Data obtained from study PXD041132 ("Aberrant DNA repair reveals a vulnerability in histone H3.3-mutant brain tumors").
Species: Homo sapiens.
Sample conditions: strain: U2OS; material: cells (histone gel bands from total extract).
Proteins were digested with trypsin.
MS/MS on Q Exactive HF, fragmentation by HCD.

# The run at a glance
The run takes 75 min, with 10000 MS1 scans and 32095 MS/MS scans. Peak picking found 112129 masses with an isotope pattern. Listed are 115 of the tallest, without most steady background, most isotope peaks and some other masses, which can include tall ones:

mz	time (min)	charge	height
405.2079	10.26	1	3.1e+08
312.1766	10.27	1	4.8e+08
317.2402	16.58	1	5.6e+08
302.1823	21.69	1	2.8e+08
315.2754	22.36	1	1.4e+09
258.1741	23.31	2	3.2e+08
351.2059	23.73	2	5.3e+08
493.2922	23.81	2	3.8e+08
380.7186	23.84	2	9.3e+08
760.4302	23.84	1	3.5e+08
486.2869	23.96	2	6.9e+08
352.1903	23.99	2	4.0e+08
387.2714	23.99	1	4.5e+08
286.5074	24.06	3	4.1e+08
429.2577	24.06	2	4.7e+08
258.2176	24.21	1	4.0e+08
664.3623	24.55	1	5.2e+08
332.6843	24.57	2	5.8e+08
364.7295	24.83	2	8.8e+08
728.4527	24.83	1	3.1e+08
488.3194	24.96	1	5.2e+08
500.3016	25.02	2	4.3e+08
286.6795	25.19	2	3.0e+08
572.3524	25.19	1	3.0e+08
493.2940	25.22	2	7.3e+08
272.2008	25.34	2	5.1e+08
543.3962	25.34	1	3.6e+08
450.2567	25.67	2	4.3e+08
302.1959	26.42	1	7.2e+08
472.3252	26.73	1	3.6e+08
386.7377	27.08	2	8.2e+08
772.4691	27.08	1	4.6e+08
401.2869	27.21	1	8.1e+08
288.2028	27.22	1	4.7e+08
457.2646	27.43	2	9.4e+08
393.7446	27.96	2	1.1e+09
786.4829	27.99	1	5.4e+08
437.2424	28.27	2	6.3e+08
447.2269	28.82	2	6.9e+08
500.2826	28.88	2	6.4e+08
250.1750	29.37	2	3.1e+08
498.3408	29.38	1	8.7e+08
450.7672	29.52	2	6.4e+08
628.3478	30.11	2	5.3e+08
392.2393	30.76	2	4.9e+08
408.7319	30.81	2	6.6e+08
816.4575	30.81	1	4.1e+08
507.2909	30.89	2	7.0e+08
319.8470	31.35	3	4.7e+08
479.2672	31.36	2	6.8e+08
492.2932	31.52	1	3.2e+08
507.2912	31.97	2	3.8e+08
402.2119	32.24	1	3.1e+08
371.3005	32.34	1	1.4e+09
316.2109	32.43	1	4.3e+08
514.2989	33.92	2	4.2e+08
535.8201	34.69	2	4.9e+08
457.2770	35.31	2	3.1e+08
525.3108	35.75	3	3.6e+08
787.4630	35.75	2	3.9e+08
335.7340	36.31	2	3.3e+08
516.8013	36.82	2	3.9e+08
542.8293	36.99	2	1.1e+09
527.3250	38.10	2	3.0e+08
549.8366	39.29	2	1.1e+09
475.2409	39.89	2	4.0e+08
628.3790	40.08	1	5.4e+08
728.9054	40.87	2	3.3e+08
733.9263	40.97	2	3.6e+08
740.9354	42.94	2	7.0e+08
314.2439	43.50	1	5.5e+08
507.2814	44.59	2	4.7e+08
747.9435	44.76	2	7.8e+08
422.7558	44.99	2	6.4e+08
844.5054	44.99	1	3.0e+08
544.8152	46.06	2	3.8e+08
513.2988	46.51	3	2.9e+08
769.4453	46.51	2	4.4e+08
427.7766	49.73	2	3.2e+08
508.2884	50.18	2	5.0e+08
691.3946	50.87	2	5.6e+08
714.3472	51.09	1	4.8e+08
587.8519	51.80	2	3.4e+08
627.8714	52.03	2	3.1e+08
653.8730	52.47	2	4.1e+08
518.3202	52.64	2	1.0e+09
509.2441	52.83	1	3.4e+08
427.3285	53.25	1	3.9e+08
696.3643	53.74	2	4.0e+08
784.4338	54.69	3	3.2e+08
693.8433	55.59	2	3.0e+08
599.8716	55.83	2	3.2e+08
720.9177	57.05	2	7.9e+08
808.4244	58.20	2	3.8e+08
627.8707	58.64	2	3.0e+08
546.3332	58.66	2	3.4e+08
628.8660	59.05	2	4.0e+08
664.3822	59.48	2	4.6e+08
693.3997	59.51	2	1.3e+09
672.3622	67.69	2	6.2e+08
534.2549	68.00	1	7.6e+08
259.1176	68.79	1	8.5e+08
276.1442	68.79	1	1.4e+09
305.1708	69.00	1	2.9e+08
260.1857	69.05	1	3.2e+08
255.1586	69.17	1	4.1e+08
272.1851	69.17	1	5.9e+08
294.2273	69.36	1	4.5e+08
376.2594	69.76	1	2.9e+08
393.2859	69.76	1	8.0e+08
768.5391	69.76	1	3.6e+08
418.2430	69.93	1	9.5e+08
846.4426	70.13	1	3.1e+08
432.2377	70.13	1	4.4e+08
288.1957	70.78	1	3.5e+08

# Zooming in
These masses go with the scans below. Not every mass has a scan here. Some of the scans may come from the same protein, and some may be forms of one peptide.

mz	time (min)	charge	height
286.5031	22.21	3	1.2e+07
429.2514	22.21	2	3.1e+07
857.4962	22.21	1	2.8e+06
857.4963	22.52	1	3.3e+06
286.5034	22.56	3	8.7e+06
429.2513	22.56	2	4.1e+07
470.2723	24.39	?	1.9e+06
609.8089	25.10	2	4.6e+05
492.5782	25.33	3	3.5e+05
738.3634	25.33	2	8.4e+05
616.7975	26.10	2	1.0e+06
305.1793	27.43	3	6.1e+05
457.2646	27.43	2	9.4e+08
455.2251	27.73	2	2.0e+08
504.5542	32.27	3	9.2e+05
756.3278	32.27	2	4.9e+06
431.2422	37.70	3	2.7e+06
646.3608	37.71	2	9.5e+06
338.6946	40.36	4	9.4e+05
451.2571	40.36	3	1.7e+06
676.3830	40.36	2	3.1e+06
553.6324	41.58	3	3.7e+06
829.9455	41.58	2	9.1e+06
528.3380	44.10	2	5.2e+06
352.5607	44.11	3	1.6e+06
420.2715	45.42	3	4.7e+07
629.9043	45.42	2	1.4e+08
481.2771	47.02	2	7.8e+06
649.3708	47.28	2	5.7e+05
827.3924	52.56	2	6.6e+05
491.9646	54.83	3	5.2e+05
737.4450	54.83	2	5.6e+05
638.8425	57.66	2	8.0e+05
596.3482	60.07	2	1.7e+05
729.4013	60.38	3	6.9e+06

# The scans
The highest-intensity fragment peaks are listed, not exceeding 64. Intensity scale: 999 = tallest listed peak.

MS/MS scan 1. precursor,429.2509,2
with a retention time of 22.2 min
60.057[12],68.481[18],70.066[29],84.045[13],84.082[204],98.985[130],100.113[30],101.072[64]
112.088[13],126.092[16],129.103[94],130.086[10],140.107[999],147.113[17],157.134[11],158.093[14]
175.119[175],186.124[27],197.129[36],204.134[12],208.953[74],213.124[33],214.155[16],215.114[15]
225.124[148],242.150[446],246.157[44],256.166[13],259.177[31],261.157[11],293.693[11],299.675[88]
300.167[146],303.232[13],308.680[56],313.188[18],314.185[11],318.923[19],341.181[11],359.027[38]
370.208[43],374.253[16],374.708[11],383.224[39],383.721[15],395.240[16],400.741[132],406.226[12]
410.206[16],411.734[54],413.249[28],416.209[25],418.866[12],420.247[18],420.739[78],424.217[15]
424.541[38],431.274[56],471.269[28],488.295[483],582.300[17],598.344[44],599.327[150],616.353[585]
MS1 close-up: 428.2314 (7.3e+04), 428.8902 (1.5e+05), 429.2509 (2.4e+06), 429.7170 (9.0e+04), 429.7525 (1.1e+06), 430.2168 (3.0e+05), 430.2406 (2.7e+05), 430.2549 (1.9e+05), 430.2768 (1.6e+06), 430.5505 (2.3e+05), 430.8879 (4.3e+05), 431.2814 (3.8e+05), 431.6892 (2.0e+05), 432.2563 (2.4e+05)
Matched peaks: 175.119 y1, 246.157 y2, 374.253 y3, 431.274 y4, 488.295 y5, 616.353 y6, 308.680 y6^2+, 400.741 y7^2+, 242.150 b2, 370.208 b3, 158.093 y1-NH3, 471.269 y5-NH3, 599.327 y6-NH3, 300.167 y6-NH3^2+, 225.124 b2-NH3, 410.206 b4-NH3, 214.155 a2, 420.247 parent-H2O^2+, 420.739 parent-NH3^2+, 186.124 internal GK, 313.188 internal K[+56.0262]Q, 314.185 internal GGKA, 84.045 Q-NH3 immonium, 84.082 K-NH3 immonium, 101.072 Q immonium, 112.088 R-NH3 immonium
Best hit: GK[+56.0262]QGGKAR (probable)
From: Histone H2A type 1-B/E (H2AC4, P04908) (or a close relative)

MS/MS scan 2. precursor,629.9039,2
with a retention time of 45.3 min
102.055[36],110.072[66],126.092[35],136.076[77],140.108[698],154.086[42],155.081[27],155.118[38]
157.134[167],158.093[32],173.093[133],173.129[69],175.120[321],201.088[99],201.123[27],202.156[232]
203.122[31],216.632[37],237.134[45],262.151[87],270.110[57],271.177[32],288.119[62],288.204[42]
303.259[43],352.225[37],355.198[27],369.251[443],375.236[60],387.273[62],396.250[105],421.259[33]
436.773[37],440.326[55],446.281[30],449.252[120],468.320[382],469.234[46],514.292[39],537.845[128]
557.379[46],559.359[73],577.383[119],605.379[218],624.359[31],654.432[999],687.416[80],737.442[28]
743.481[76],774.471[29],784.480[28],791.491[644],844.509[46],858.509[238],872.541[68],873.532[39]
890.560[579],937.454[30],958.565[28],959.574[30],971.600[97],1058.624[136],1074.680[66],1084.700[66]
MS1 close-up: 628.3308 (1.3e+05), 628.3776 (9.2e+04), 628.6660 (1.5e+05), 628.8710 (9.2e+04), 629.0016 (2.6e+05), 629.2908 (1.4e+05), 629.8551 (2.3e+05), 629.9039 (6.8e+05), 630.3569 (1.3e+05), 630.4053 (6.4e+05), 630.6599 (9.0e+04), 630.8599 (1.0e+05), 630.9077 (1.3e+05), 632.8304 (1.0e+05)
Matched peaks: 175.120 y1, 288.204 y2, 387.273 y3, 557.379 y5, 654.432 y6, 791.491 y7, 396.250 y7^2+, 890.560 y8, 1074.680 y9, 537.845 y9^2+, 369.251 b2, 468.320 b3, 605.379 b4, 872.541 b7, 436.773 b7^2+, 971.600 b8, 1084.700 b9, 158.093 y1-NH3, 271.177 y2-NH3, 774.471 y7-NH3, 873.532 y8-NH3, 352.225 b2-NH3, 157.134 a1, 440.326 a3, 577.383 a4, 237.134 internal VH, 421.259 internal K[+56.0262]VH, 110.072 H immonium
Best hit: K[+56.0262]K[+56.0262]VHPAVVIR (probable)
From: Large ribosomal subunit protein uL14 (RPL23, P62829)

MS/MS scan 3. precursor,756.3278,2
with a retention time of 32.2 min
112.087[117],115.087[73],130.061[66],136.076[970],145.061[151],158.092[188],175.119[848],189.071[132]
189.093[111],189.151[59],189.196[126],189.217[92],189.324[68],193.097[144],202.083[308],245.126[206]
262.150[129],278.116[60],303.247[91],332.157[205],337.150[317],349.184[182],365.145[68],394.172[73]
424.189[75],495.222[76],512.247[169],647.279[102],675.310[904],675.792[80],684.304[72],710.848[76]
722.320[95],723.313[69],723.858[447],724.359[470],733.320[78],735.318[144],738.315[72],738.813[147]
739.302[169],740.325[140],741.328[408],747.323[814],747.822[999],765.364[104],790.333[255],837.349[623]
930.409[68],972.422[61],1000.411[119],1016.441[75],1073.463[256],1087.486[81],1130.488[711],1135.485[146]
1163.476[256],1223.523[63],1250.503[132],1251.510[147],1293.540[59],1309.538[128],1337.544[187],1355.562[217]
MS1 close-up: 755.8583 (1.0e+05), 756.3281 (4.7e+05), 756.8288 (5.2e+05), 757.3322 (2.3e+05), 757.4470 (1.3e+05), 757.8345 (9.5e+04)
Matched peaks: 175.119 y1, 262.150 y2, 349.184 y3, 512.247 y4, 675.310 y5, 790.333 y6, 684.304 y12^2+, 145.061 b2, 202.083 b3, 365.145 b4, 722.320 b8, 837.349 b9, 1000.411 b10, 1163.476 b11, 1250.503 b12, 1337.544 b13, 158.092 y1-NH3, 245.126 y2-NH3, 332.157 y3-NH3, 495.222 y4-NH3, 1016.441 y8-NH3, 1073.463 y9-NH3, 1130.488 y10-NH3, 1293.540 y11-NH3, 647.279 y11-NH3^2+, 675.792 y12-NH3^2+, 337.150 a4, 972.422 a10, 1135.485 a11, 1309.538 a13, 747.323 parent-H2O^2+, 747.822 parent-NH3^2+, 278.116 internal GGY, 112.087 R-NH3 immonium, 136.076 Y immonium, 1251.510 b12 isotope
Best hit: SGGYGGSRDYYSSR (confident)
From: Cold-inducible RNA-binding protein (CIRBP, Q14011)

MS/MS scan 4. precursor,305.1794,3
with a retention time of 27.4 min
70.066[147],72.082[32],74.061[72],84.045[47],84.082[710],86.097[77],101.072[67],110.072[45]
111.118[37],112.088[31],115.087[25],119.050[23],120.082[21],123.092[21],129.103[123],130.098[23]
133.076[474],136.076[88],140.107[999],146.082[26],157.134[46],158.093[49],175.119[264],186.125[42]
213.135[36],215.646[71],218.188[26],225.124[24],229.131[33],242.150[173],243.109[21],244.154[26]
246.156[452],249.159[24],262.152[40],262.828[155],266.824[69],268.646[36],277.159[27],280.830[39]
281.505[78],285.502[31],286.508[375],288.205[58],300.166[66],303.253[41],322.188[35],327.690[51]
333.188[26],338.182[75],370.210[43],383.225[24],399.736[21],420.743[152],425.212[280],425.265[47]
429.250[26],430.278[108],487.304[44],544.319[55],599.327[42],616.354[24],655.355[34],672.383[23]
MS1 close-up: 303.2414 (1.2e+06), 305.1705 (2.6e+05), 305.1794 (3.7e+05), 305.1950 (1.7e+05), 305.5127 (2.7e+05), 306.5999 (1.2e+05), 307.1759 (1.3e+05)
Against scan 1, the neutral mass is about 56.03 Da heavier. Recurring here: scan 1's b2, b3, y1 and y2. Shifted by that mass: scan 1's y3 to 430.278, y4 to 487.304, y5 to 544.319, y6 to 672.383.
Matched peaks: 175.119 y1, 246.156 y2, 430.278 y3, 215.646 y3^2+, 487.304 y4, 244.154 y4^2+, 544.319 y5, 672.383 y6, 242.150 b2, 370.210 b3, 158.093 y1-NH3, 229.131 y2-NH3, 655.355 y6-NH3, 225.124 b2-NH3, 243.109 internal QGG, 84.045 Q-NH3 immonium, 101.072 Q immonium, 112.088 R-NH3 immonium
Best hit: GK[+56.0262]QGGK[+56.0262]AR (probable)
From: Histone H2A type 1-B/E (H2AC4, P04908) (or a close relative)

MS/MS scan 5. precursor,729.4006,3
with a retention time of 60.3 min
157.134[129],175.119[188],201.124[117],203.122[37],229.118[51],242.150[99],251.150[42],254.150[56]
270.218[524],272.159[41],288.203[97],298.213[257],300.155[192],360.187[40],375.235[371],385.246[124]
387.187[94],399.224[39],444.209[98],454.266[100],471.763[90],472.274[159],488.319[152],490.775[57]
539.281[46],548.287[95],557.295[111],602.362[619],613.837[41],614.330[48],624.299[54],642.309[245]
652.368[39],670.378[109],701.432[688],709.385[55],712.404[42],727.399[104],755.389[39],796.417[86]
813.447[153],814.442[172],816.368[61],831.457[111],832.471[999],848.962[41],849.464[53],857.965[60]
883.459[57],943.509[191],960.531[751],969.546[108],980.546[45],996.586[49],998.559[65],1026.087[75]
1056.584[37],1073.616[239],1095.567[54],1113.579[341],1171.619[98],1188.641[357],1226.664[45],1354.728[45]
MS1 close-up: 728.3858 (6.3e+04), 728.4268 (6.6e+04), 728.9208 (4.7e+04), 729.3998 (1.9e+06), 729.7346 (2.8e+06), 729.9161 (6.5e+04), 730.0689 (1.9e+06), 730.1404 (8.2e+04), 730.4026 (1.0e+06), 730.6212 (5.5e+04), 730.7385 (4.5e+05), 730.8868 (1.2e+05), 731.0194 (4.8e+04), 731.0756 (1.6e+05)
Matched peaks: 175.119 y1, 288.203 y2, 375.235 y3, 488.319 y4, 602.362 y5, 701.432 y6, 832.471 y7, 960.531 y8, 1073.616 y9, 1188.641 y10, 857.965 y15^2+, 298.213 b2, 385.246 b3, 472.274 b4, 670.378 b6, 727.399 b7, 998.559 b9, 1113.579 b10, 557.295 b10^2+, 1226.664 b11, 613.837 b11^2+, 1354.728 b12, 943.509 y8-NH3, 471.763 y8-H2O^2+, 1056.584 y9-NH3, 1171.619 y10-NH3, 848.962 y15-H2O^2+, 454.266 b4-H2O, 652.368 b6-H2O, 709.385 b7-H2O, 796.417 b8-H2O, 980.546 b9-H2O, 490.775 b9-H2O^2+, 1095.567 b10-H2O, 548.287 b10-H2O^2+, 157.134 a1, 270.218 a2, 201.124 internal IS, 229.118 internal DL, 242.150 internal LQ, 254.150 internal SK[+56.0262]-H2O, 272.159 internal SK[+56.0262], 300.155 internal K[+56.0262]D, 387.187 internal SK[+56.0262]D, 444.209 internal GSK[+56.0262]D, 642.309 internal PTGSK[+56.0262]D, 849.464 y15-H2O^2+ isotope
Best hit: [+56.0262]-KISSPTGSK[+56.0262]DLQMVNISLR (likely); or K[+56.0262]ISSPTGSK[+56.0262]DLQMVNISLR (unlikely)
From: Prohibitin-2 (PHB2, Q99623)

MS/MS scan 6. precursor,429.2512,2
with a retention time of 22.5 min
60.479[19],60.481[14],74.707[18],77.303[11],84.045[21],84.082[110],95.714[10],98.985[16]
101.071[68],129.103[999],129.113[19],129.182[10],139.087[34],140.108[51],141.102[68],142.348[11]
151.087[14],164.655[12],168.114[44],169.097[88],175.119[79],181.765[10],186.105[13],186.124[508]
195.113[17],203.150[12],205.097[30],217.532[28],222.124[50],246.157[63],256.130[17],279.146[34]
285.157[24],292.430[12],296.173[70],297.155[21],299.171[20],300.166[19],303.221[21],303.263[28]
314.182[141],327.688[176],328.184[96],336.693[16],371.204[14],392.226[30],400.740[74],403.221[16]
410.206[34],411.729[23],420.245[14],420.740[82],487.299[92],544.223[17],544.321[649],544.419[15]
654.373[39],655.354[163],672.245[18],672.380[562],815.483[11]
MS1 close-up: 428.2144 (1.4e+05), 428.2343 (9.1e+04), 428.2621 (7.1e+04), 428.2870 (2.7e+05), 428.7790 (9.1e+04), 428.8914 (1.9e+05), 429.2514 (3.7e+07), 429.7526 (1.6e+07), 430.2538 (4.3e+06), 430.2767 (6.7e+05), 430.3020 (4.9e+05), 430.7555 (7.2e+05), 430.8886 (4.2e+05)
The same precursor as scan 1 and at about the same time. A modification may sit on another residue here, which would move the fragments between the two sites. The peaks in common include scan 1's y1, y2 and y7^2+.
Matched peaks: 175.119 y1, 246.157 y2, 487.299 y4, 544.321 y5, 672.380 y6, 336.693 y6^2+, 400.740 y7^2+, 186.124 b2, 314.182 b3, 371.204 b4, 186.105 b4^2+, 655.354 y6-NH3, 328.184 y6-NH3^2+, 392.226 y7-NH3^2+, 168.114 b2-H2O, 169.097 b2-NH3, 296.173 b3-H2O, 297.155 b3-NH3, 420.245 parent-H2O^2+, 420.740 parent-NH3^2+, 299.171 internal GGK[+56.0262], 84.045 Q-NH3 immonium, 84.082 K-NH3 immonium, 101.071 Q immonium, 129.113 R immonium
Best hit: GKQGGK[+56.0262]AR (probable)
From: Histone H2A type 1-B/E (H2AC4, P04908) (or a close relative)

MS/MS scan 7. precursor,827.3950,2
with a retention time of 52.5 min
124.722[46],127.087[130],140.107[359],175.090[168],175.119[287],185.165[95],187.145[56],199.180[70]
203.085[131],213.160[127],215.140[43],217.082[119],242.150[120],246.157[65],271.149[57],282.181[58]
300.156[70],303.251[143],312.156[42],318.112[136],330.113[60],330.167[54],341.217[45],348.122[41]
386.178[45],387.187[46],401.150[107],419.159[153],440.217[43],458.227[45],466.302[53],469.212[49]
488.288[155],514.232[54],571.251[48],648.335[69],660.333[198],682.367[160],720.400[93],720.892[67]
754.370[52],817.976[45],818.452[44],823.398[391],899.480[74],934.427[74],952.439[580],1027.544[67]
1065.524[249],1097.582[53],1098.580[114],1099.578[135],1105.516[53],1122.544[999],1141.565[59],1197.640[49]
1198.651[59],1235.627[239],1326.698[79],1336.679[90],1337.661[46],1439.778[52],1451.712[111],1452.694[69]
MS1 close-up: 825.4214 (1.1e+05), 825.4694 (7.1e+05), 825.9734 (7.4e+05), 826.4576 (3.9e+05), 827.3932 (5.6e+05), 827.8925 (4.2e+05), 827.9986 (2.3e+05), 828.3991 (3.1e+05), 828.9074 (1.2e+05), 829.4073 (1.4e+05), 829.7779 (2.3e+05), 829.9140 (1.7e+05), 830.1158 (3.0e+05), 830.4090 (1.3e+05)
Matched peaks: 175.119 y1, 488.288 y3, 660.333 y5, 823.398 y6, 952.439 y7, 1065.524 y8, 1122.544 y9, 1235.627 y10, 1336.679 y11, 1451.712 y12, 203.085 b2, 318.112 b3, 419.159 b4, 934.427 y7-H2O, 1105.516 y9-NH3, 401.150 b4-H2O, 514.232 b5-H2O, 571.251 b6-H2O, 175.090 a2, 187.145 internal TL-CO, 215.140 internal TL, 217.082 internal DT, 300.156 internal DK[+56.0262], 312.156 internal DTL-H2O, 330.113 internal MDT-H2O, 330.167 internal DTL, 348.122 internal MDT, 387.187 internal DTLG
Best hit: AMDTLGIEYGDK[+56.0262]ER (probable)
From: Guanine nucleotide-binding protein G(o) subunit alpha (GNAO1, P09471)

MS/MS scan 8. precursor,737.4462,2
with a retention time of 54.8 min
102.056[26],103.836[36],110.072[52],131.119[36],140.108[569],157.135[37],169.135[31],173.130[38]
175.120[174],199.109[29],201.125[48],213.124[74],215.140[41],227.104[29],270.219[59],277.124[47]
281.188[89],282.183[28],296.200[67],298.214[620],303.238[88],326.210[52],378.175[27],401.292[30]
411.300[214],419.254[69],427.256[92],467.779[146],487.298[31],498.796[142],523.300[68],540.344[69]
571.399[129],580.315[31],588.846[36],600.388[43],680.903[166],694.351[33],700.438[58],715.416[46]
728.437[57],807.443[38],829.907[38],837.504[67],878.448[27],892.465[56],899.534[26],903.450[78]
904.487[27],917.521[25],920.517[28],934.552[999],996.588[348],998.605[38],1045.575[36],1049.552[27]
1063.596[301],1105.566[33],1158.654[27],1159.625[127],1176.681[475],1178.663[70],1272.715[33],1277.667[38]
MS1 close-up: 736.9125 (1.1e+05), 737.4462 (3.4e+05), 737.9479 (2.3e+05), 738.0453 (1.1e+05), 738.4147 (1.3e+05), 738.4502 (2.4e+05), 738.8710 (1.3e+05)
Matched peaks: 175.120 y1, 401.292 y3, 571.399 y5, 700.438 y6, 837.504 y7, 419.254 y7^2+, 934.552 y8, 467.779 y8^2+, 1063.596 y9, 1176.681 y10, 588.846 y10^2+, 680.903 y11^2+, 298.214 b2, 411.300 b3, 540.344 b4, 917.521 y8-NH3, 1045.575 y9-H2O, 523.300 y9-H2O^2+, 1158.654 y10-H2O, 281.188 b2-NH3, 270.219 a2, 728.437 parent-H2O^2+, 199.109 internal EP-CO, 227.104 internal EP, 427.256 internal K[+56.0262]LE, 102.056 E immonium, 110.072 H immonium
Best hit: LK[+56.0262]LEPHEGLLLR (probable)
From: Amino acid transporter heavy chain SLC3A2 (SLC3A2, P08195)

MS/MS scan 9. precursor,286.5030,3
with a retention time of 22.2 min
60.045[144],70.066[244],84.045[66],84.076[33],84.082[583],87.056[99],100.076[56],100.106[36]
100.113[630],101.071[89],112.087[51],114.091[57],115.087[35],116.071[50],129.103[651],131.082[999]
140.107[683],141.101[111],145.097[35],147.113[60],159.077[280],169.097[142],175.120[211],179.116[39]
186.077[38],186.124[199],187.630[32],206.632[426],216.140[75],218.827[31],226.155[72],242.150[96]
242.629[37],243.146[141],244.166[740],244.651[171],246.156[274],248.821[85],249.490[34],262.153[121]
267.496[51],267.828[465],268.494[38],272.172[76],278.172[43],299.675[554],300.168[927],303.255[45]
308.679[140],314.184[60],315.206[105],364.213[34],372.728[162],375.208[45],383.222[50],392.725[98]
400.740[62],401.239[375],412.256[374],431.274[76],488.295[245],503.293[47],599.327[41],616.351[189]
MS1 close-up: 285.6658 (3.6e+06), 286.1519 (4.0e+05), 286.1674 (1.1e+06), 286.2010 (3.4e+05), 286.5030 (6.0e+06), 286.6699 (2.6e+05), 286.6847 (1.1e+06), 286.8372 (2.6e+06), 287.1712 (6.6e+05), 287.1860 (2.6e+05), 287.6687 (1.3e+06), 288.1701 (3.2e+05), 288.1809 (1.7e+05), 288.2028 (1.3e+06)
Same neutral mass as scan 1, at another charge and at about the same time. Shared peaks include that scan's b2, y1, y2, y4, y5, y6, y6^2+ and y7^2+.
Matched peaks: 175.120 y1, 246.156 y2, 187.630 y3^2+, 431.274 y4, 216.140 y4^2+, 488.295 y5, 244.651 y5^2+, 616.351 y6, 308.679 y6^2+, 400.740 y7^2+, 267.496 y7^3+, 242.150 b2, 242.629 b5^2+, 179.116 y3-NH3^2+, 599.327 y6-NH3, 300.168 y6-NH3^2+, 243.146 internal GGK, 314.184 internal GGKA, 84.045 Q-NH3 immonium, 84.082 K-NH3 immonium, 101.071 Q immonium, 112.087 R-NH3 immonium
Best hit: GK[+56.0262]QGGKAR (probable)
From: Histone H2A type 1-B/E (H2AC4, P04908) (or a close relative)

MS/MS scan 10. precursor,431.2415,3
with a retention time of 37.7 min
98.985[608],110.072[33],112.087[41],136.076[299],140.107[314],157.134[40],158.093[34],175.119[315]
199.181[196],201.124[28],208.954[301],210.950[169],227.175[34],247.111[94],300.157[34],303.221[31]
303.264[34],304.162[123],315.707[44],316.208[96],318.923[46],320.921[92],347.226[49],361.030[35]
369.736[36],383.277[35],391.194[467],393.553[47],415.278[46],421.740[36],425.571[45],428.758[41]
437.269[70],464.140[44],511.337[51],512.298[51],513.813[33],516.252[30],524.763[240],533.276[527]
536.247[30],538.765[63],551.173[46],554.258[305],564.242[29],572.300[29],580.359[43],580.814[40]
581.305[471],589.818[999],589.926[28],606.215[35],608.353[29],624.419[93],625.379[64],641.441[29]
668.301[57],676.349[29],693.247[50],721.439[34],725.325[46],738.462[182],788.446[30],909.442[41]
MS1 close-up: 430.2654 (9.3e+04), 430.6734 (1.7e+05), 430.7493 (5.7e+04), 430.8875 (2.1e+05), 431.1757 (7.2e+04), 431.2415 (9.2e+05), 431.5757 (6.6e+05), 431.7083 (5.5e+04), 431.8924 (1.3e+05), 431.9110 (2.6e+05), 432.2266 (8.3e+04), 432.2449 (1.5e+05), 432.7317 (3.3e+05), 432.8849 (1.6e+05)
Matched peaks: 175.119 y1, 304.162 y2, 391.194 y3, 554.258 y4, 668.301 y5, 725.325 y6, 909.442 y7, 533.276 y8^2+, 589.818 y9^2+, 227.175 b2, 383.277 b3, 624.419 b5, 738.462 b6, 369.736 b6^2+, 158.093 y1-NH3, 536.247 y4-H2O, 524.763 y8-NH3^2+, 580.814 y9-H2O^2+, 581.305 y9-NH3^2+, 721.439 b6-NH3, 199.181 a2, 425.571 parent-NH3^3+, 511.337 internal LRK[+56.0262]G, 512.298 internal RK[+56.0262]GN, 112.087 R-NH3 immonium, 136.076 Y immonium
Best hit: LLRK[+56.0262]GNYSER (probable)
From: Histone H2A type 1-B/E (H2AC4, P04908) (or a close relative)

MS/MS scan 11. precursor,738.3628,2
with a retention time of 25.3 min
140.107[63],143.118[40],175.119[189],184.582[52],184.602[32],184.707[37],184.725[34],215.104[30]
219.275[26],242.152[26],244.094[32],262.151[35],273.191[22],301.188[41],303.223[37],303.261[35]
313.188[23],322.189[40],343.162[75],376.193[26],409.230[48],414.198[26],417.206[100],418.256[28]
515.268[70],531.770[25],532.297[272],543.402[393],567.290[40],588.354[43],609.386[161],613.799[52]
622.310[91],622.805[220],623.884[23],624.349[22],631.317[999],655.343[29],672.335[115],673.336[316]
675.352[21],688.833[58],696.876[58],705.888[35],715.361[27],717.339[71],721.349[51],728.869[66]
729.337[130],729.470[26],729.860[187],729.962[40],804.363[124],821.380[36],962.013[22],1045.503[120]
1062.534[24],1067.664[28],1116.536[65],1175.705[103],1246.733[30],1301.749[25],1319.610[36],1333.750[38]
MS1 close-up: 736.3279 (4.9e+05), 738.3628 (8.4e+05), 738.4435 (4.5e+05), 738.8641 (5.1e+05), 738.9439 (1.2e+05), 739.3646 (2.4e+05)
Matched peaks: 175.119 y1, 262.151 y2, 418.256 y3, 532.297 y4, 821.380 y7, 1062.534 y9, 531.770 y9^2+, 567.290 y10^2+, 631.317 y11^2+, 688.833 y12^2+, 215.104 b2, 343.162 b3, 414.198 b4, 655.343 b6, 515.268 y4-NH3, 717.339 y6-NH3, 804.363 y7-NH3, 1045.503 y9-NH3, 1116.536 y10-NH3, 622.310 y11-H2O^2+, 622.805 y11-NH3^2+, 729.860 parent-NH3^2+, 242.152 internal GK[+56.0262], 244.094 internal DQ, 313.188 internal AGK[+56.0262]
Best hit: VDQAGK[+56.0262]SSDNRSR (probable)
From: Cold-inducible RNA-binding protein (CIRBP, Q14011)

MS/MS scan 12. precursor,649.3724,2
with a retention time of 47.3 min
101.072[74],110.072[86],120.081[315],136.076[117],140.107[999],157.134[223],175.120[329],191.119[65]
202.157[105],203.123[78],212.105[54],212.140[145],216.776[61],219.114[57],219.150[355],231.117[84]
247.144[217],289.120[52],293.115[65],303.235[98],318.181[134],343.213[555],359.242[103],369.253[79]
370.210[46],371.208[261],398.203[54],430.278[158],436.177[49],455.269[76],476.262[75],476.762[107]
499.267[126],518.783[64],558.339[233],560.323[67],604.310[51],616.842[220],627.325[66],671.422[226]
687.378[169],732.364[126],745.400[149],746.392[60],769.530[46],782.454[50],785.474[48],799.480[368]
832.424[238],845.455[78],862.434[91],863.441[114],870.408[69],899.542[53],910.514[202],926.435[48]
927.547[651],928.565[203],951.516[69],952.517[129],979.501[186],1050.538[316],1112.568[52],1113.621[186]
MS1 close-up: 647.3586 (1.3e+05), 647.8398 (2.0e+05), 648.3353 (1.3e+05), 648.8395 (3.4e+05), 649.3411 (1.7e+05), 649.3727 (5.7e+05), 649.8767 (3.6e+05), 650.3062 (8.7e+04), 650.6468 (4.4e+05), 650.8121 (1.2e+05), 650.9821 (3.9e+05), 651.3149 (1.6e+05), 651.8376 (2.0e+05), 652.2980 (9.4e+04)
Matched peaks: 175.120 y1, 359.242 y2, 430.278 y3, 558.339 y4, 671.422 y5, 799.480 y6, 927.547 y7, 1113.621 y8, 371.208 b2, 499.267 b3, 627.325 b4, 782.454 y6-NH3, 910.514 y7-NH3, 157.134 a1, 343.213 a2, 370.210 internal QQL, 101.072 Q immonium
Best hit: K[+56.0262]WQQLQAK[+56.0262]R (probable)
From: Pre-mRNA-processing-splicing factor 8 (PRPF8, Q6P2Q9)

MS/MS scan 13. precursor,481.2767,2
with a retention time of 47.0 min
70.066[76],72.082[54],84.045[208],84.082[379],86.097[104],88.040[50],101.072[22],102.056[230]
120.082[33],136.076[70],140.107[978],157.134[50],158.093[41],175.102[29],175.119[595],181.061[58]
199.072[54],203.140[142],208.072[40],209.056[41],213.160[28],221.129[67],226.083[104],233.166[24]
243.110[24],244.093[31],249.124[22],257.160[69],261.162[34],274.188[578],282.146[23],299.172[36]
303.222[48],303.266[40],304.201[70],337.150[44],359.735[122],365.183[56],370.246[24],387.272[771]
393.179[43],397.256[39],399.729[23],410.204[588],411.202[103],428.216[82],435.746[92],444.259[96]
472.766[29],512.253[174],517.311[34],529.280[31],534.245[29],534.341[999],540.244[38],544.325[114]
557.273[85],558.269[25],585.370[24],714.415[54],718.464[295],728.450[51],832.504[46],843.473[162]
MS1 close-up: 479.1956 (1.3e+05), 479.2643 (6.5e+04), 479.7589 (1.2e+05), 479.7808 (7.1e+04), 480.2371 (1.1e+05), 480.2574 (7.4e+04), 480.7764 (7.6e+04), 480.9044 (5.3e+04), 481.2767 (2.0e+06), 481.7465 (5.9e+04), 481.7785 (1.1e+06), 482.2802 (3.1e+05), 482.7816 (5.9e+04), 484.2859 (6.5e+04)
Matched peaks: 175.119 y1, 274.188 y2, 387.272 y3, 534.341 y4, 718.464 y5, 359.735 y5^2+, 832.504 y6, 244.093 b2, 428.216 b3, 158.093 y1-NH3, 257.160 y2-NH3, 370.246 y3-NH3, 517.311 y4-NH3, 226.083 b2-H2O, 410.204 b3-H2O, 557.273 b4-H2O, 102.056 a1, 472.766 parent-NH3^2+, 213.160 internal IV, 233.166 internal FI-CO, 261.162 internal FI, 299.172 internal NK[+56.0262], 72.082 V immonium, 84.045 E-H2O immonium, 86.097 L/I immonium, 120.082 F immonium
Best hit: ENK[+56.0262]FIVR (probable)
From: V-type proton ATPase subunit C 1 (ATP6V1C1, P21283)

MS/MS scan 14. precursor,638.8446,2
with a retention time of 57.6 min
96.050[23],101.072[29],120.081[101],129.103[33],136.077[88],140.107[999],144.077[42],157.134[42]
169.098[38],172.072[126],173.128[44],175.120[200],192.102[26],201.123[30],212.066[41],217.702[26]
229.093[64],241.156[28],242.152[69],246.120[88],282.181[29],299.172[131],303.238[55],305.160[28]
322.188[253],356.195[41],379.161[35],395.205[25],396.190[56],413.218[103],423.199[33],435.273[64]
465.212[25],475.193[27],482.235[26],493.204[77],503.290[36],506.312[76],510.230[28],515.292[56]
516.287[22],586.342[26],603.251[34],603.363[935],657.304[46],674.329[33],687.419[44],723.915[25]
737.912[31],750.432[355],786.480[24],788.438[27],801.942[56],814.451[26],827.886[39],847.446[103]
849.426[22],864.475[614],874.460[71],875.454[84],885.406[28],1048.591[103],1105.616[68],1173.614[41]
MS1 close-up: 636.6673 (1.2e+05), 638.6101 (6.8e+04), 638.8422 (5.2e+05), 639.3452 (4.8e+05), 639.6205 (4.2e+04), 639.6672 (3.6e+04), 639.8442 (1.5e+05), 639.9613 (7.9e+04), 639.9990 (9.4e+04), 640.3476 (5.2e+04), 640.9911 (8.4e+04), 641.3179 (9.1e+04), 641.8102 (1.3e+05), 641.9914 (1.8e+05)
Matched peaks: 175.120 y1, 322.188 y2, 435.273 y3, 506.312 y4, 603.363 y5, 750.432 y6, 864.475 y7, 1048.591 y8, 1105.616 y9, 172.072 b2, 229.093 b3, 413.218 b4, 674.329 b6, 305.160 y2-NH3, 586.342 y5-NH3, 847.446 y7-NH3, 516.287 y8-NH3^2+, 212.066 b3-NH3, 395.205 b4-H2O, 396.190 b4-NH3, 510.230 b5-NH3, 657.304 b6-NH3, 144.077 a2, 169.098 internal PA, 242.152 internal GK[+56.0262], 282.181 internal PAI, 299.172 internal K[+56.0262]N, 356.195 internal GK[+56.0262]N, 120.081 F immonium
Best hit: NGGK[+56.0262]NFPAIFR (probable)
From: tRNA (guanine-N(7)-)-methyltransferase (METTL1, Q9UBP6)

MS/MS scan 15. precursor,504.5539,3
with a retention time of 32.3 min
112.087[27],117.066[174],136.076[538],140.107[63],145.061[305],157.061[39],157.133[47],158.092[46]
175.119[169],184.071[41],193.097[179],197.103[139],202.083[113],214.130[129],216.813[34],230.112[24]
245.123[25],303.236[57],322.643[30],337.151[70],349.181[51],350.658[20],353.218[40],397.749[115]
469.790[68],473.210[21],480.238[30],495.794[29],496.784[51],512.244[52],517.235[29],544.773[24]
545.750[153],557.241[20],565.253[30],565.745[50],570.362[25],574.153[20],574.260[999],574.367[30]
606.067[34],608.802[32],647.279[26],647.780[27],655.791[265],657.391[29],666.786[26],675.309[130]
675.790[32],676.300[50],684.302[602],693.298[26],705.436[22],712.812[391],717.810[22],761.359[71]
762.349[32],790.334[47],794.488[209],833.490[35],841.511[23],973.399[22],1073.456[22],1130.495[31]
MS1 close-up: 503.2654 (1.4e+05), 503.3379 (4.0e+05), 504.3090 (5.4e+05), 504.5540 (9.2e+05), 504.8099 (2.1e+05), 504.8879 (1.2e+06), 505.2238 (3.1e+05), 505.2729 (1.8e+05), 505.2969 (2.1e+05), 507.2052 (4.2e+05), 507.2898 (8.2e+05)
Same neutral mass as scan 3, in a different charge state and at about the same time. Shared peaks include that scan's b2, b3, y1, y3, y4, y5, y6 and y12^2+.
Matched peaks: 175.119 y1, 349.181 y3, 512.244 y4, 675.309 y5, 790.334 y6, 517.235 y8^2+, 545.750 y9^2+, 574.260 y10^2+, 655.791 y11^2+, 684.302 y12^2+, 712.812 y13^2+, 145.061 b2, 202.083 b3, 158.092 y1-NH3, 245.123 y2-NH3, 1073.456 y9-NH3, 1130.495 y10-NH3, 565.253 y10-H2O^2+, 565.745 y10-NH3^2+, 647.279 y11-NH3^2+, 675.790 y12-NH3^2+, 184.071 b3-H2O, 117.066 a2, 112.087 R-NH3 immonium, 136.076 Y immonium, 647.780 y11-NH3^2+ isotope
Best hit: SGGYGGSRDYYSSR (confident)
From: Cold-inducible RNA-binding protein (CIRBP, Q14011)

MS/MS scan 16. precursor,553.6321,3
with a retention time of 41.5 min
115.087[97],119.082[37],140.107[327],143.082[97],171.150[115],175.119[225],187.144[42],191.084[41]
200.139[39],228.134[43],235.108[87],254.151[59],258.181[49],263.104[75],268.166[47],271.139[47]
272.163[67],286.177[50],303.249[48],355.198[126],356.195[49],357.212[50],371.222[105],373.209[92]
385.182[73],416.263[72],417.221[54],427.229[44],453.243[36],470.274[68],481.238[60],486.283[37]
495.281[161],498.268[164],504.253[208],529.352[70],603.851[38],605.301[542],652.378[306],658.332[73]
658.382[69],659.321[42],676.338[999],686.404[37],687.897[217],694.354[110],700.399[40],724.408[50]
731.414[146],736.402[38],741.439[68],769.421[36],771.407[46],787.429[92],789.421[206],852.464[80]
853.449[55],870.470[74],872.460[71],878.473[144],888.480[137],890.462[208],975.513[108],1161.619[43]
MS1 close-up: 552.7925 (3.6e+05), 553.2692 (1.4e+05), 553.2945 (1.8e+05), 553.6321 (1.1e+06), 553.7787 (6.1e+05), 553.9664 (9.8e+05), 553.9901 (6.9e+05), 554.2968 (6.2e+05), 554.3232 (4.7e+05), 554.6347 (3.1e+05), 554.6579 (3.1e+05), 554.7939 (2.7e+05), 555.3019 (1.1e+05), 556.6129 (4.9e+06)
Matched peaks: 175.119 y1, 417.221 y3, 504.253 y4, 605.301 y5, 676.338 y6, 789.421 y7, 890.462 y8, 1161.619 y10, 143.082 b2, 271.139 b3, 385.182 b4, 498.268 b5, 769.421 b7, 870.470 b8, 658.332 y6-H2O, 771.407 y7-H2O, 872.460 y8-H2O, 481.238 b5-NH3, 852.464 b8-H2O, 853.449 b8-NH3, 427.229 b8-NH3^2+, 115.087 a2, 470.274 a5, 200.139 internal NI-CO, 228.134 internal NI, 254.151 internal SK[+56.0262]-H2O, 258.181 internal K[+56.0262]T-CO, 268.166 internal K[+56.0262]T-H2O, 272.163 internal SK[+56.0262], 286.177 internal K[+56.0262]T, 355.198 internal SK[+56.0262]T-H2O, 356.195 internal QNI, 373.209 internal SK[+56.0262]T
Best hit: AAQNISK[+56.0262]TIATSQNR (probable)
From: Prohibitin-2 (PHB2, Q99623)

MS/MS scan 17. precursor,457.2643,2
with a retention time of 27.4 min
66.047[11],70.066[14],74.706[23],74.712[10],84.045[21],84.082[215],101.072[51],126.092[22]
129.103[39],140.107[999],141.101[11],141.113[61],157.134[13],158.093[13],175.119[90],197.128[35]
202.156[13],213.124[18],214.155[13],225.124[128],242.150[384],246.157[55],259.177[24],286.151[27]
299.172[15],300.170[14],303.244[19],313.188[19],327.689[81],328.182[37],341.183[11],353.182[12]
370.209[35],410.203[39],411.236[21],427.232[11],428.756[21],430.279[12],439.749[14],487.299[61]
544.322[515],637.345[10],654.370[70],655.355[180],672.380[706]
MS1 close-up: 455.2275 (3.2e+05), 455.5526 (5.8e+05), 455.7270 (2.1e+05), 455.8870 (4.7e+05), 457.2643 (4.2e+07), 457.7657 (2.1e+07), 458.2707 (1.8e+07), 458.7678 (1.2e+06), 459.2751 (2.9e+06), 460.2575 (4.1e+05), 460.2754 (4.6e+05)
The same neutral mass as scan 4, at another charge and at about the same time. Shared peaks include that scan's b2, b3, y1, y2, y3, y4, y5 and y6.
Matched peaks: 175.119 y1, 246.157 y2, 430.279 y3, 487.299 y4, 544.322 y5, 672.380 y6, 428.756 y7^2+, 242.150 b2, 370.209 b3, 427.232 b4, 158.093 y1-NH3, 655.355 y6-NH3, 328.182 y6-NH3^2+, 225.124 b2-NH3, 353.182 b3-NH3, 410.203 b4-NH3, 214.155 a2, 299.172 internal GGK[+56.0262], 313.188 internal K[+56.0262]Q, 84.045 Q-NH3 immonium, 101.072 Q immonium
Best hit: GK[+56.0262]QGGK[+56.0262]AR (probable)
From: Histone H2A type 1-B/E (H2AC4, P04908) (or a close relative)

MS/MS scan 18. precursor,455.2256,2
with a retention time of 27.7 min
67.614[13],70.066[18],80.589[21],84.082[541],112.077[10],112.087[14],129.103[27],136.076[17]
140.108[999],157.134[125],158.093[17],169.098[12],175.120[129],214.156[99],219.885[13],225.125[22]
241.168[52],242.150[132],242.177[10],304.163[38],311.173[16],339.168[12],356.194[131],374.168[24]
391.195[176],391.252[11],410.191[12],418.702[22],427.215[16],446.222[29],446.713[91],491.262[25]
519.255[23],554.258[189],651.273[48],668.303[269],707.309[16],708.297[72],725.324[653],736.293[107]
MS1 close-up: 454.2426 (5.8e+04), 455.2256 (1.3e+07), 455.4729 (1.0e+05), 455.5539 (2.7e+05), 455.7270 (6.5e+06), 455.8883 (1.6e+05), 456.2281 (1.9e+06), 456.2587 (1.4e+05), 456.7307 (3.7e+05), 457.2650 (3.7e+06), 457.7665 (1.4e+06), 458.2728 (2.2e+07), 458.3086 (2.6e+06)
Against scan 10, the neutral mass is about 382.27 Da lighter. Recurring here: scan 10's y1, y2, y3, y4, y5 and y6. Shifted by that mass: scan 10's b5 to 242.150 (b2 here), b6 to 356.194 (b3 here).
Matched peaks: 175.120 y1, 304.163 y2, 391.195 y3, 554.258 y4, 668.303 y5, 725.324 y6, 242.150 b2, 356.194 b3, 519.255 b4, 158.093 y1-NH3, 374.168 y3-NH3, 651.273 y5-NH3, 707.309 y6-H2O, 708.297 y6-NH3, 225.125 b2-NH3, 339.168 b3-NH3, 157.134 a1, 214.156 a2, 491.262 a4, 446.222 parent-H2O^2+, 446.713 parent-NH3^2+, 112.087 R-NH3 immonium, 136.076 Y immonium
Best hit: K[+56.0262]GNYSER (possible); or [+56.0262]-KGNYSER (possible)
From: Histone H2A type 1-B/E (H2AC4, P04908) (or a close relative)

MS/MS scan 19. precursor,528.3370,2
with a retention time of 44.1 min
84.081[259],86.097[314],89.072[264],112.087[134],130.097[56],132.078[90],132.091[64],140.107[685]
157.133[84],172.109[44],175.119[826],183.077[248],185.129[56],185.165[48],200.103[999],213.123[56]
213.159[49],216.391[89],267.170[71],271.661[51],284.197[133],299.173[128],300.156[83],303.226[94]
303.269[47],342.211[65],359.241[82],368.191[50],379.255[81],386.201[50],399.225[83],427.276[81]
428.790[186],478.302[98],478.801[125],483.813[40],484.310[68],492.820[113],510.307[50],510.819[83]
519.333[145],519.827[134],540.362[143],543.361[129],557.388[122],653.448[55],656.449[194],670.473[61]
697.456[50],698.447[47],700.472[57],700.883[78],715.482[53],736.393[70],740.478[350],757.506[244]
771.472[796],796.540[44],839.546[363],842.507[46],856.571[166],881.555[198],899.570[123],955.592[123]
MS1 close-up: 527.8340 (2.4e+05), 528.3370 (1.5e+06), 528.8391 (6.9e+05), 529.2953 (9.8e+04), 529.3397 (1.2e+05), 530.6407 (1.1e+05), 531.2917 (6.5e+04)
Matched peaks: 175.119 y1, 557.388 y4, 670.473 y5, 757.506 y6, 379.255 y6^2+, 856.571 y7, 428.790 y7^2+, 492.820 y8^2+, 200.103 b2, 299.173 b3, 386.201 b4, 881.555 b8, 427.276 y3-NH3, 540.362 y4-NH3, 653.448 y5-NH3, 740.478 y6-NH3, 839.546 y7-NH3, 483.813 y8-H2O^2+, 484.310 y8-NH3^2+, 183.077 b2-NH3, 368.191 b4-H2O, 172.109 a2, 519.333 parent-H2O^2+, 519.827 parent-NH3^2+, 86.097 L/I immonium, 112.087 R-NH3 immonium
Best hit: AQVSLLIRR (confident)
From: Prohibitin-2 (PHB2, Q99623)

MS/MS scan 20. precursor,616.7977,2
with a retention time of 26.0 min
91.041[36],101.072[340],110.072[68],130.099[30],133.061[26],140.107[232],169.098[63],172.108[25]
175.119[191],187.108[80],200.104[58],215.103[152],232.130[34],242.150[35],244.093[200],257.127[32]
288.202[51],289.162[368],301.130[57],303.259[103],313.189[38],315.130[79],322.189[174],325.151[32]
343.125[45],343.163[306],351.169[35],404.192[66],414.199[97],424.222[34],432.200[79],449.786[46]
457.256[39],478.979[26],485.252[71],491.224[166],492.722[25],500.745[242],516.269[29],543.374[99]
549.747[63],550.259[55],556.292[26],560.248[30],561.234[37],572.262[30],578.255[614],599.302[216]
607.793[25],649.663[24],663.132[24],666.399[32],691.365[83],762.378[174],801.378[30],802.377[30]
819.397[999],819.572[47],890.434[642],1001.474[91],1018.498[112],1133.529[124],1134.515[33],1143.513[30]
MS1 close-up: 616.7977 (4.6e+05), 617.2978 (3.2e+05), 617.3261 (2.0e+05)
Against scan 11, the neutral mass is about 243.13 Da lighter. Shared peaks include scan 11's b2, b3, b4 and y1. Shifted by that mass: that scan's y4 to 289.162 (y2 here), y7 to 578.255 (y5 here), y9 to 819.397 (y7 here).
Matched peaks: 175.119 y1, 289.162 y2, 404.192 y3, 491.224 y4, 578.255 y5, 762.378 y6, 819.397 y7, 890.434 y8, 1018.498 y9, 1133.529 y10, 215.103 b2, 343.163 b3, 414.199 b4, 560.248 y5-H2O, 561.234 y5-NH3, 801.378 y7-H2O, 802.377 y7-NH3, 1001.474 y9-NH3, 500.745 y9-H2O^2+, 325.151 b3-H2O, 187.108 a2, 607.793 parent-H2O^2+, 172.108 internal QA-CO, 200.104 internal QA, 242.150 internal GK[+56.0262], 244.093 internal DQ, 257.127 internal QAG, 313.189 internal AGK[+56.0262], 315.130 internal DQA, 101.072 Q immonium
Best hit: VDQAGK[+56.0262]SSDNR (probable)
From: Cold-inducible RNA-binding protein (CIRBP, Q14011)

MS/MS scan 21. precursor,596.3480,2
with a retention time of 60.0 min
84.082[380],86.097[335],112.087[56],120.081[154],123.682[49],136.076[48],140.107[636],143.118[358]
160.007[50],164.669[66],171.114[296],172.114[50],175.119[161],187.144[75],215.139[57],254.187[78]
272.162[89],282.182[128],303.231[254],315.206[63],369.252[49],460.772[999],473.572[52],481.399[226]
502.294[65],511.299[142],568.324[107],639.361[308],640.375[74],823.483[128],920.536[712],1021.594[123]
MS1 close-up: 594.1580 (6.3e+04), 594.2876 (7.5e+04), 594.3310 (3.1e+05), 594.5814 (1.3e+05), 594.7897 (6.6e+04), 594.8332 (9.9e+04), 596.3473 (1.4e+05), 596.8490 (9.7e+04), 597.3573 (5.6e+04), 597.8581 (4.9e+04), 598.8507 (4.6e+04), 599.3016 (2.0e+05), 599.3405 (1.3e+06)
Matched peaks: 175.119 y1, 568.324 y4, 639.361 y5, 823.483 y6, 920.536 y7, 460.772 y7^2+, 1021.594 y8, 511.299 y8^2+, 171.114 b2, 272.162 b3, 502.294 y8-H2O^2+, 143.118 a2, 187.144 internal IT-CO, 215.139 internal IT, 254.187 internal PK[+56.0262]-CO, 282.182 internal PK[+56.0262], 86.097 L/I immonium, 112.087 R-NH3 immonium, 120.081 F immonium
Best hit: GITPK[+56.0262]AFVFR (probable)
From: Calcium-independent phospholipase A2-gamma (PNPLA8, Q9NP80)

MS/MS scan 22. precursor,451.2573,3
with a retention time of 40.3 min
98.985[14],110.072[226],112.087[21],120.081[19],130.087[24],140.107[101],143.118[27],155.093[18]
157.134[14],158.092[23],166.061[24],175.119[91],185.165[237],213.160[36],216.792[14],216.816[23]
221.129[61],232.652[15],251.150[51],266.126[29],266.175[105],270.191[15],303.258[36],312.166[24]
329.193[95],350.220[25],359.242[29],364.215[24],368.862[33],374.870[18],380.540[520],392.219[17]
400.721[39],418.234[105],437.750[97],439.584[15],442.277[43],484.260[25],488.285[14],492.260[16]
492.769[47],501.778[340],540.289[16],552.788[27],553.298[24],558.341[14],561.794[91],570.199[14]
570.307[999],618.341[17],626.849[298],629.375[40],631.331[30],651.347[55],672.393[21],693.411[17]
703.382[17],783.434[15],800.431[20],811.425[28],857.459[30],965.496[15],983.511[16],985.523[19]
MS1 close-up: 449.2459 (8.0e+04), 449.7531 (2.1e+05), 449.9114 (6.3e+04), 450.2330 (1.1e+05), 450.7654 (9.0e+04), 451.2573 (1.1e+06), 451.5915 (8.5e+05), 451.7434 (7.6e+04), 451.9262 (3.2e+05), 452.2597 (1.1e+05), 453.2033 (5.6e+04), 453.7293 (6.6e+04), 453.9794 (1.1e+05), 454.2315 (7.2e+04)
Matched peaks: 175.119 y1, 329.193 y3, 442.277 y4, 364.215 y6^2+, 437.750 y7^2+, 501.778 y8^2+, 570.307 y9^2+, 380.540 y9^3+, 626.849 y10^2+, 418.234 y10^3+, 213.160 b2, 350.220 b3, 158.092 y1-NH3, 312.166 y3-NH3, 857.459 y7-NH3, 985.523 y8-NH3, 492.769 y8-H2O^2+, 561.794 y9-NH3^2+, 618.341 y10-NH3^2+, 185.165 a2, 251.150 internal LH, 266.126 internal HQ, 110.072 H immonium, 112.087 R-NH3 immonium, 120.081 F immonium
Best hit: VLHQFRELPGR (confident)
From: NADH dehydrogenase [ubiquinone] 1 alpha subcomplex subunit 10, mitochondrial (NDUFA10, O95299)

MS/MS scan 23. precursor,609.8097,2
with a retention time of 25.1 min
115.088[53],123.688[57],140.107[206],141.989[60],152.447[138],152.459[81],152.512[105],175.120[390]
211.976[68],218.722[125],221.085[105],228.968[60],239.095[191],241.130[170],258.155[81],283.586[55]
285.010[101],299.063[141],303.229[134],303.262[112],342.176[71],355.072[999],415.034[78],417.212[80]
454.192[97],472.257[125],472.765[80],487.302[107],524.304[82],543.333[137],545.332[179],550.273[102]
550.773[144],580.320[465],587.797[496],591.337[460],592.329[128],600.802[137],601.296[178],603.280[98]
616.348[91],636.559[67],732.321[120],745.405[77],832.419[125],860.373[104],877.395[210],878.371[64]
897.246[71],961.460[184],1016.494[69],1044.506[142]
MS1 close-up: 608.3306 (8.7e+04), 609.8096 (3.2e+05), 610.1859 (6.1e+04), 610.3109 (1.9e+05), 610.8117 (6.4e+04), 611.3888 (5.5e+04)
Matched peaks: 175.120 y1, 487.302 y3, 616.348 y4, 832.419 y6, 961.460 y7, 258.155 b2, 603.280 b5, 732.321 b6, 860.373 b7, 1044.506 b8, 550.273 y8-H2O^2+, 550.773 y8-NH3^2+, 241.130 b2-NH3, 600.802 parent-H2O^2+, 601.296 parent-NH3^2+
Best hit: TRESEEQK[+56.0262]R (probable)
From: Glutamate dehydrogenase 1, mitochondrial (GLUD1, P00367)

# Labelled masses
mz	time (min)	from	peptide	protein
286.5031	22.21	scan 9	GK[+56.0262]QGGKAR	H2AC4 (or a close relative)
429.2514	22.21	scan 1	GK[+56.0262]QGGKAR	H2AC4 (or a close relative)
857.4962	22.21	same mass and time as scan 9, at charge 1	GK[+56.0262]QGGKAR	H2AC4 (or a close relative)
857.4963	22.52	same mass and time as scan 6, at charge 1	GKQGGK[+56.0262]AR	H2AC4 (or a close relative)
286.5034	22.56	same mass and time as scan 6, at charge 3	GKQGGK[+56.0262]AR	H2AC4 (or a close relative)
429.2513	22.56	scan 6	GKQGGK[+56.0262]AR	H2AC4 (or a close relative)
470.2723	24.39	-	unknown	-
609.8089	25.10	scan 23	TRESEEQK[+56.0262]R	GLUD1
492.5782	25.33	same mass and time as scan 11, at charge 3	VDQAGK[+56.0262]SSDNRSR	CIRBP
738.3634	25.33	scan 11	VDQAGK[+56.0262]SSDNRSR	CIRBP
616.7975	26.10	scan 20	VDQAGK[+56.0262]SSDNR	CIRBP
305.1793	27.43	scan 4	GK[+56.0262]QGGK[+56.0262]AR	H2AC4 (or a close relative)
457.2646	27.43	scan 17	GK[+56.0262]QGGK[+56.0262]AR	H2AC4 (or a close relative)
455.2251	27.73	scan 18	K[+56.0262]GNYSER (site uncertain)	H2AC4 (or a close relative)
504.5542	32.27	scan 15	SGGYGGSRDYYSSR	CIRBP
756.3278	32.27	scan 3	SGGYGGSRDYYSSR	CIRBP
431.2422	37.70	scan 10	LLRK[+56.0262]GNYSER	H2AC4 (or a close relative)
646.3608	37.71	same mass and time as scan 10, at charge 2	LLRK[+56.0262]GNYSER	H2AC4 (or a close relative)
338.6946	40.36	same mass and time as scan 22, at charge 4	VLHQFRELPGR	NDUFA10
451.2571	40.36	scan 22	VLHQFRELPGR	NDUFA10
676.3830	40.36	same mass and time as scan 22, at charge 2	VLHQFRELPGR	NDUFA10
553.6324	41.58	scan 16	AAQNISK[+56.0262]TIATSQNR	PHB2
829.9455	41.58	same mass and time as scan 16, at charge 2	AAQNISK[+56.0262]TIATSQNR	PHB2
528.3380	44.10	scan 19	AQVSLLIRR	PHB2
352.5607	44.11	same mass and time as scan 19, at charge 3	AQVSLLIRR	PHB2
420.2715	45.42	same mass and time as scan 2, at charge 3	K[+56.0262]K[+56.0262]VHPAVVIR	RPL23
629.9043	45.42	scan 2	K[+56.0262]K[+56.0262]VHPAVVIR	RPL23
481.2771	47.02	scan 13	ENK[+56.0262]FIVR	ATP6V1C1
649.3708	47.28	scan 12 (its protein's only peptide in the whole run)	K[+56.0262]WQQLQAK[+56.0262]R	PRPF8 (rests on one peptide)
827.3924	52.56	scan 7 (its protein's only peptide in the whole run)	AMDTLGIEYGDK[+56.0262]ER	GNAO1 (rests on one peptide)
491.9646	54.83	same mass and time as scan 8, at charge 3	LK[+56.0262]LEPHEGLLLR	SLC3A2
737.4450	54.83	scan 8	LK[+56.0262]LEPHEGLLLR	SLC3A2
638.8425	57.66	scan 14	NGGK[+56.0262]NFPAIFR	METTL1
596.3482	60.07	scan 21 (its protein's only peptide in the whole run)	GITPK[+56.0262]AFVFR	PNPLA8 (rests on one peptide)
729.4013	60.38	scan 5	[+56.0262]-KISSPTGSK[+56.0262]DLQMVNISLR (site uncertain)	PHB2

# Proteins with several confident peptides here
- Scans 1, 4, 6, 9, 10, 17 and 18: 3 peptides of Histone H2A type 1-B/E (H2AC4, P04908). These scans cover residues 5-12 and 34-43 of its 130 residues. Each could also come from a close relative.
- Scans 3, 11, 15 and 20: 3 peptides of Cold-inducible RNA-binding protein (CIRBP, Q14011). These scans cover residues 79-91 and 132-145 of its 172 residues.
- Scans 5, 16 and 19: 3 peptides of Prohibitin-2 (PHB2, Q99623). These scans cover residues 89-107, 158-166 and 256-270 of its 299 residues.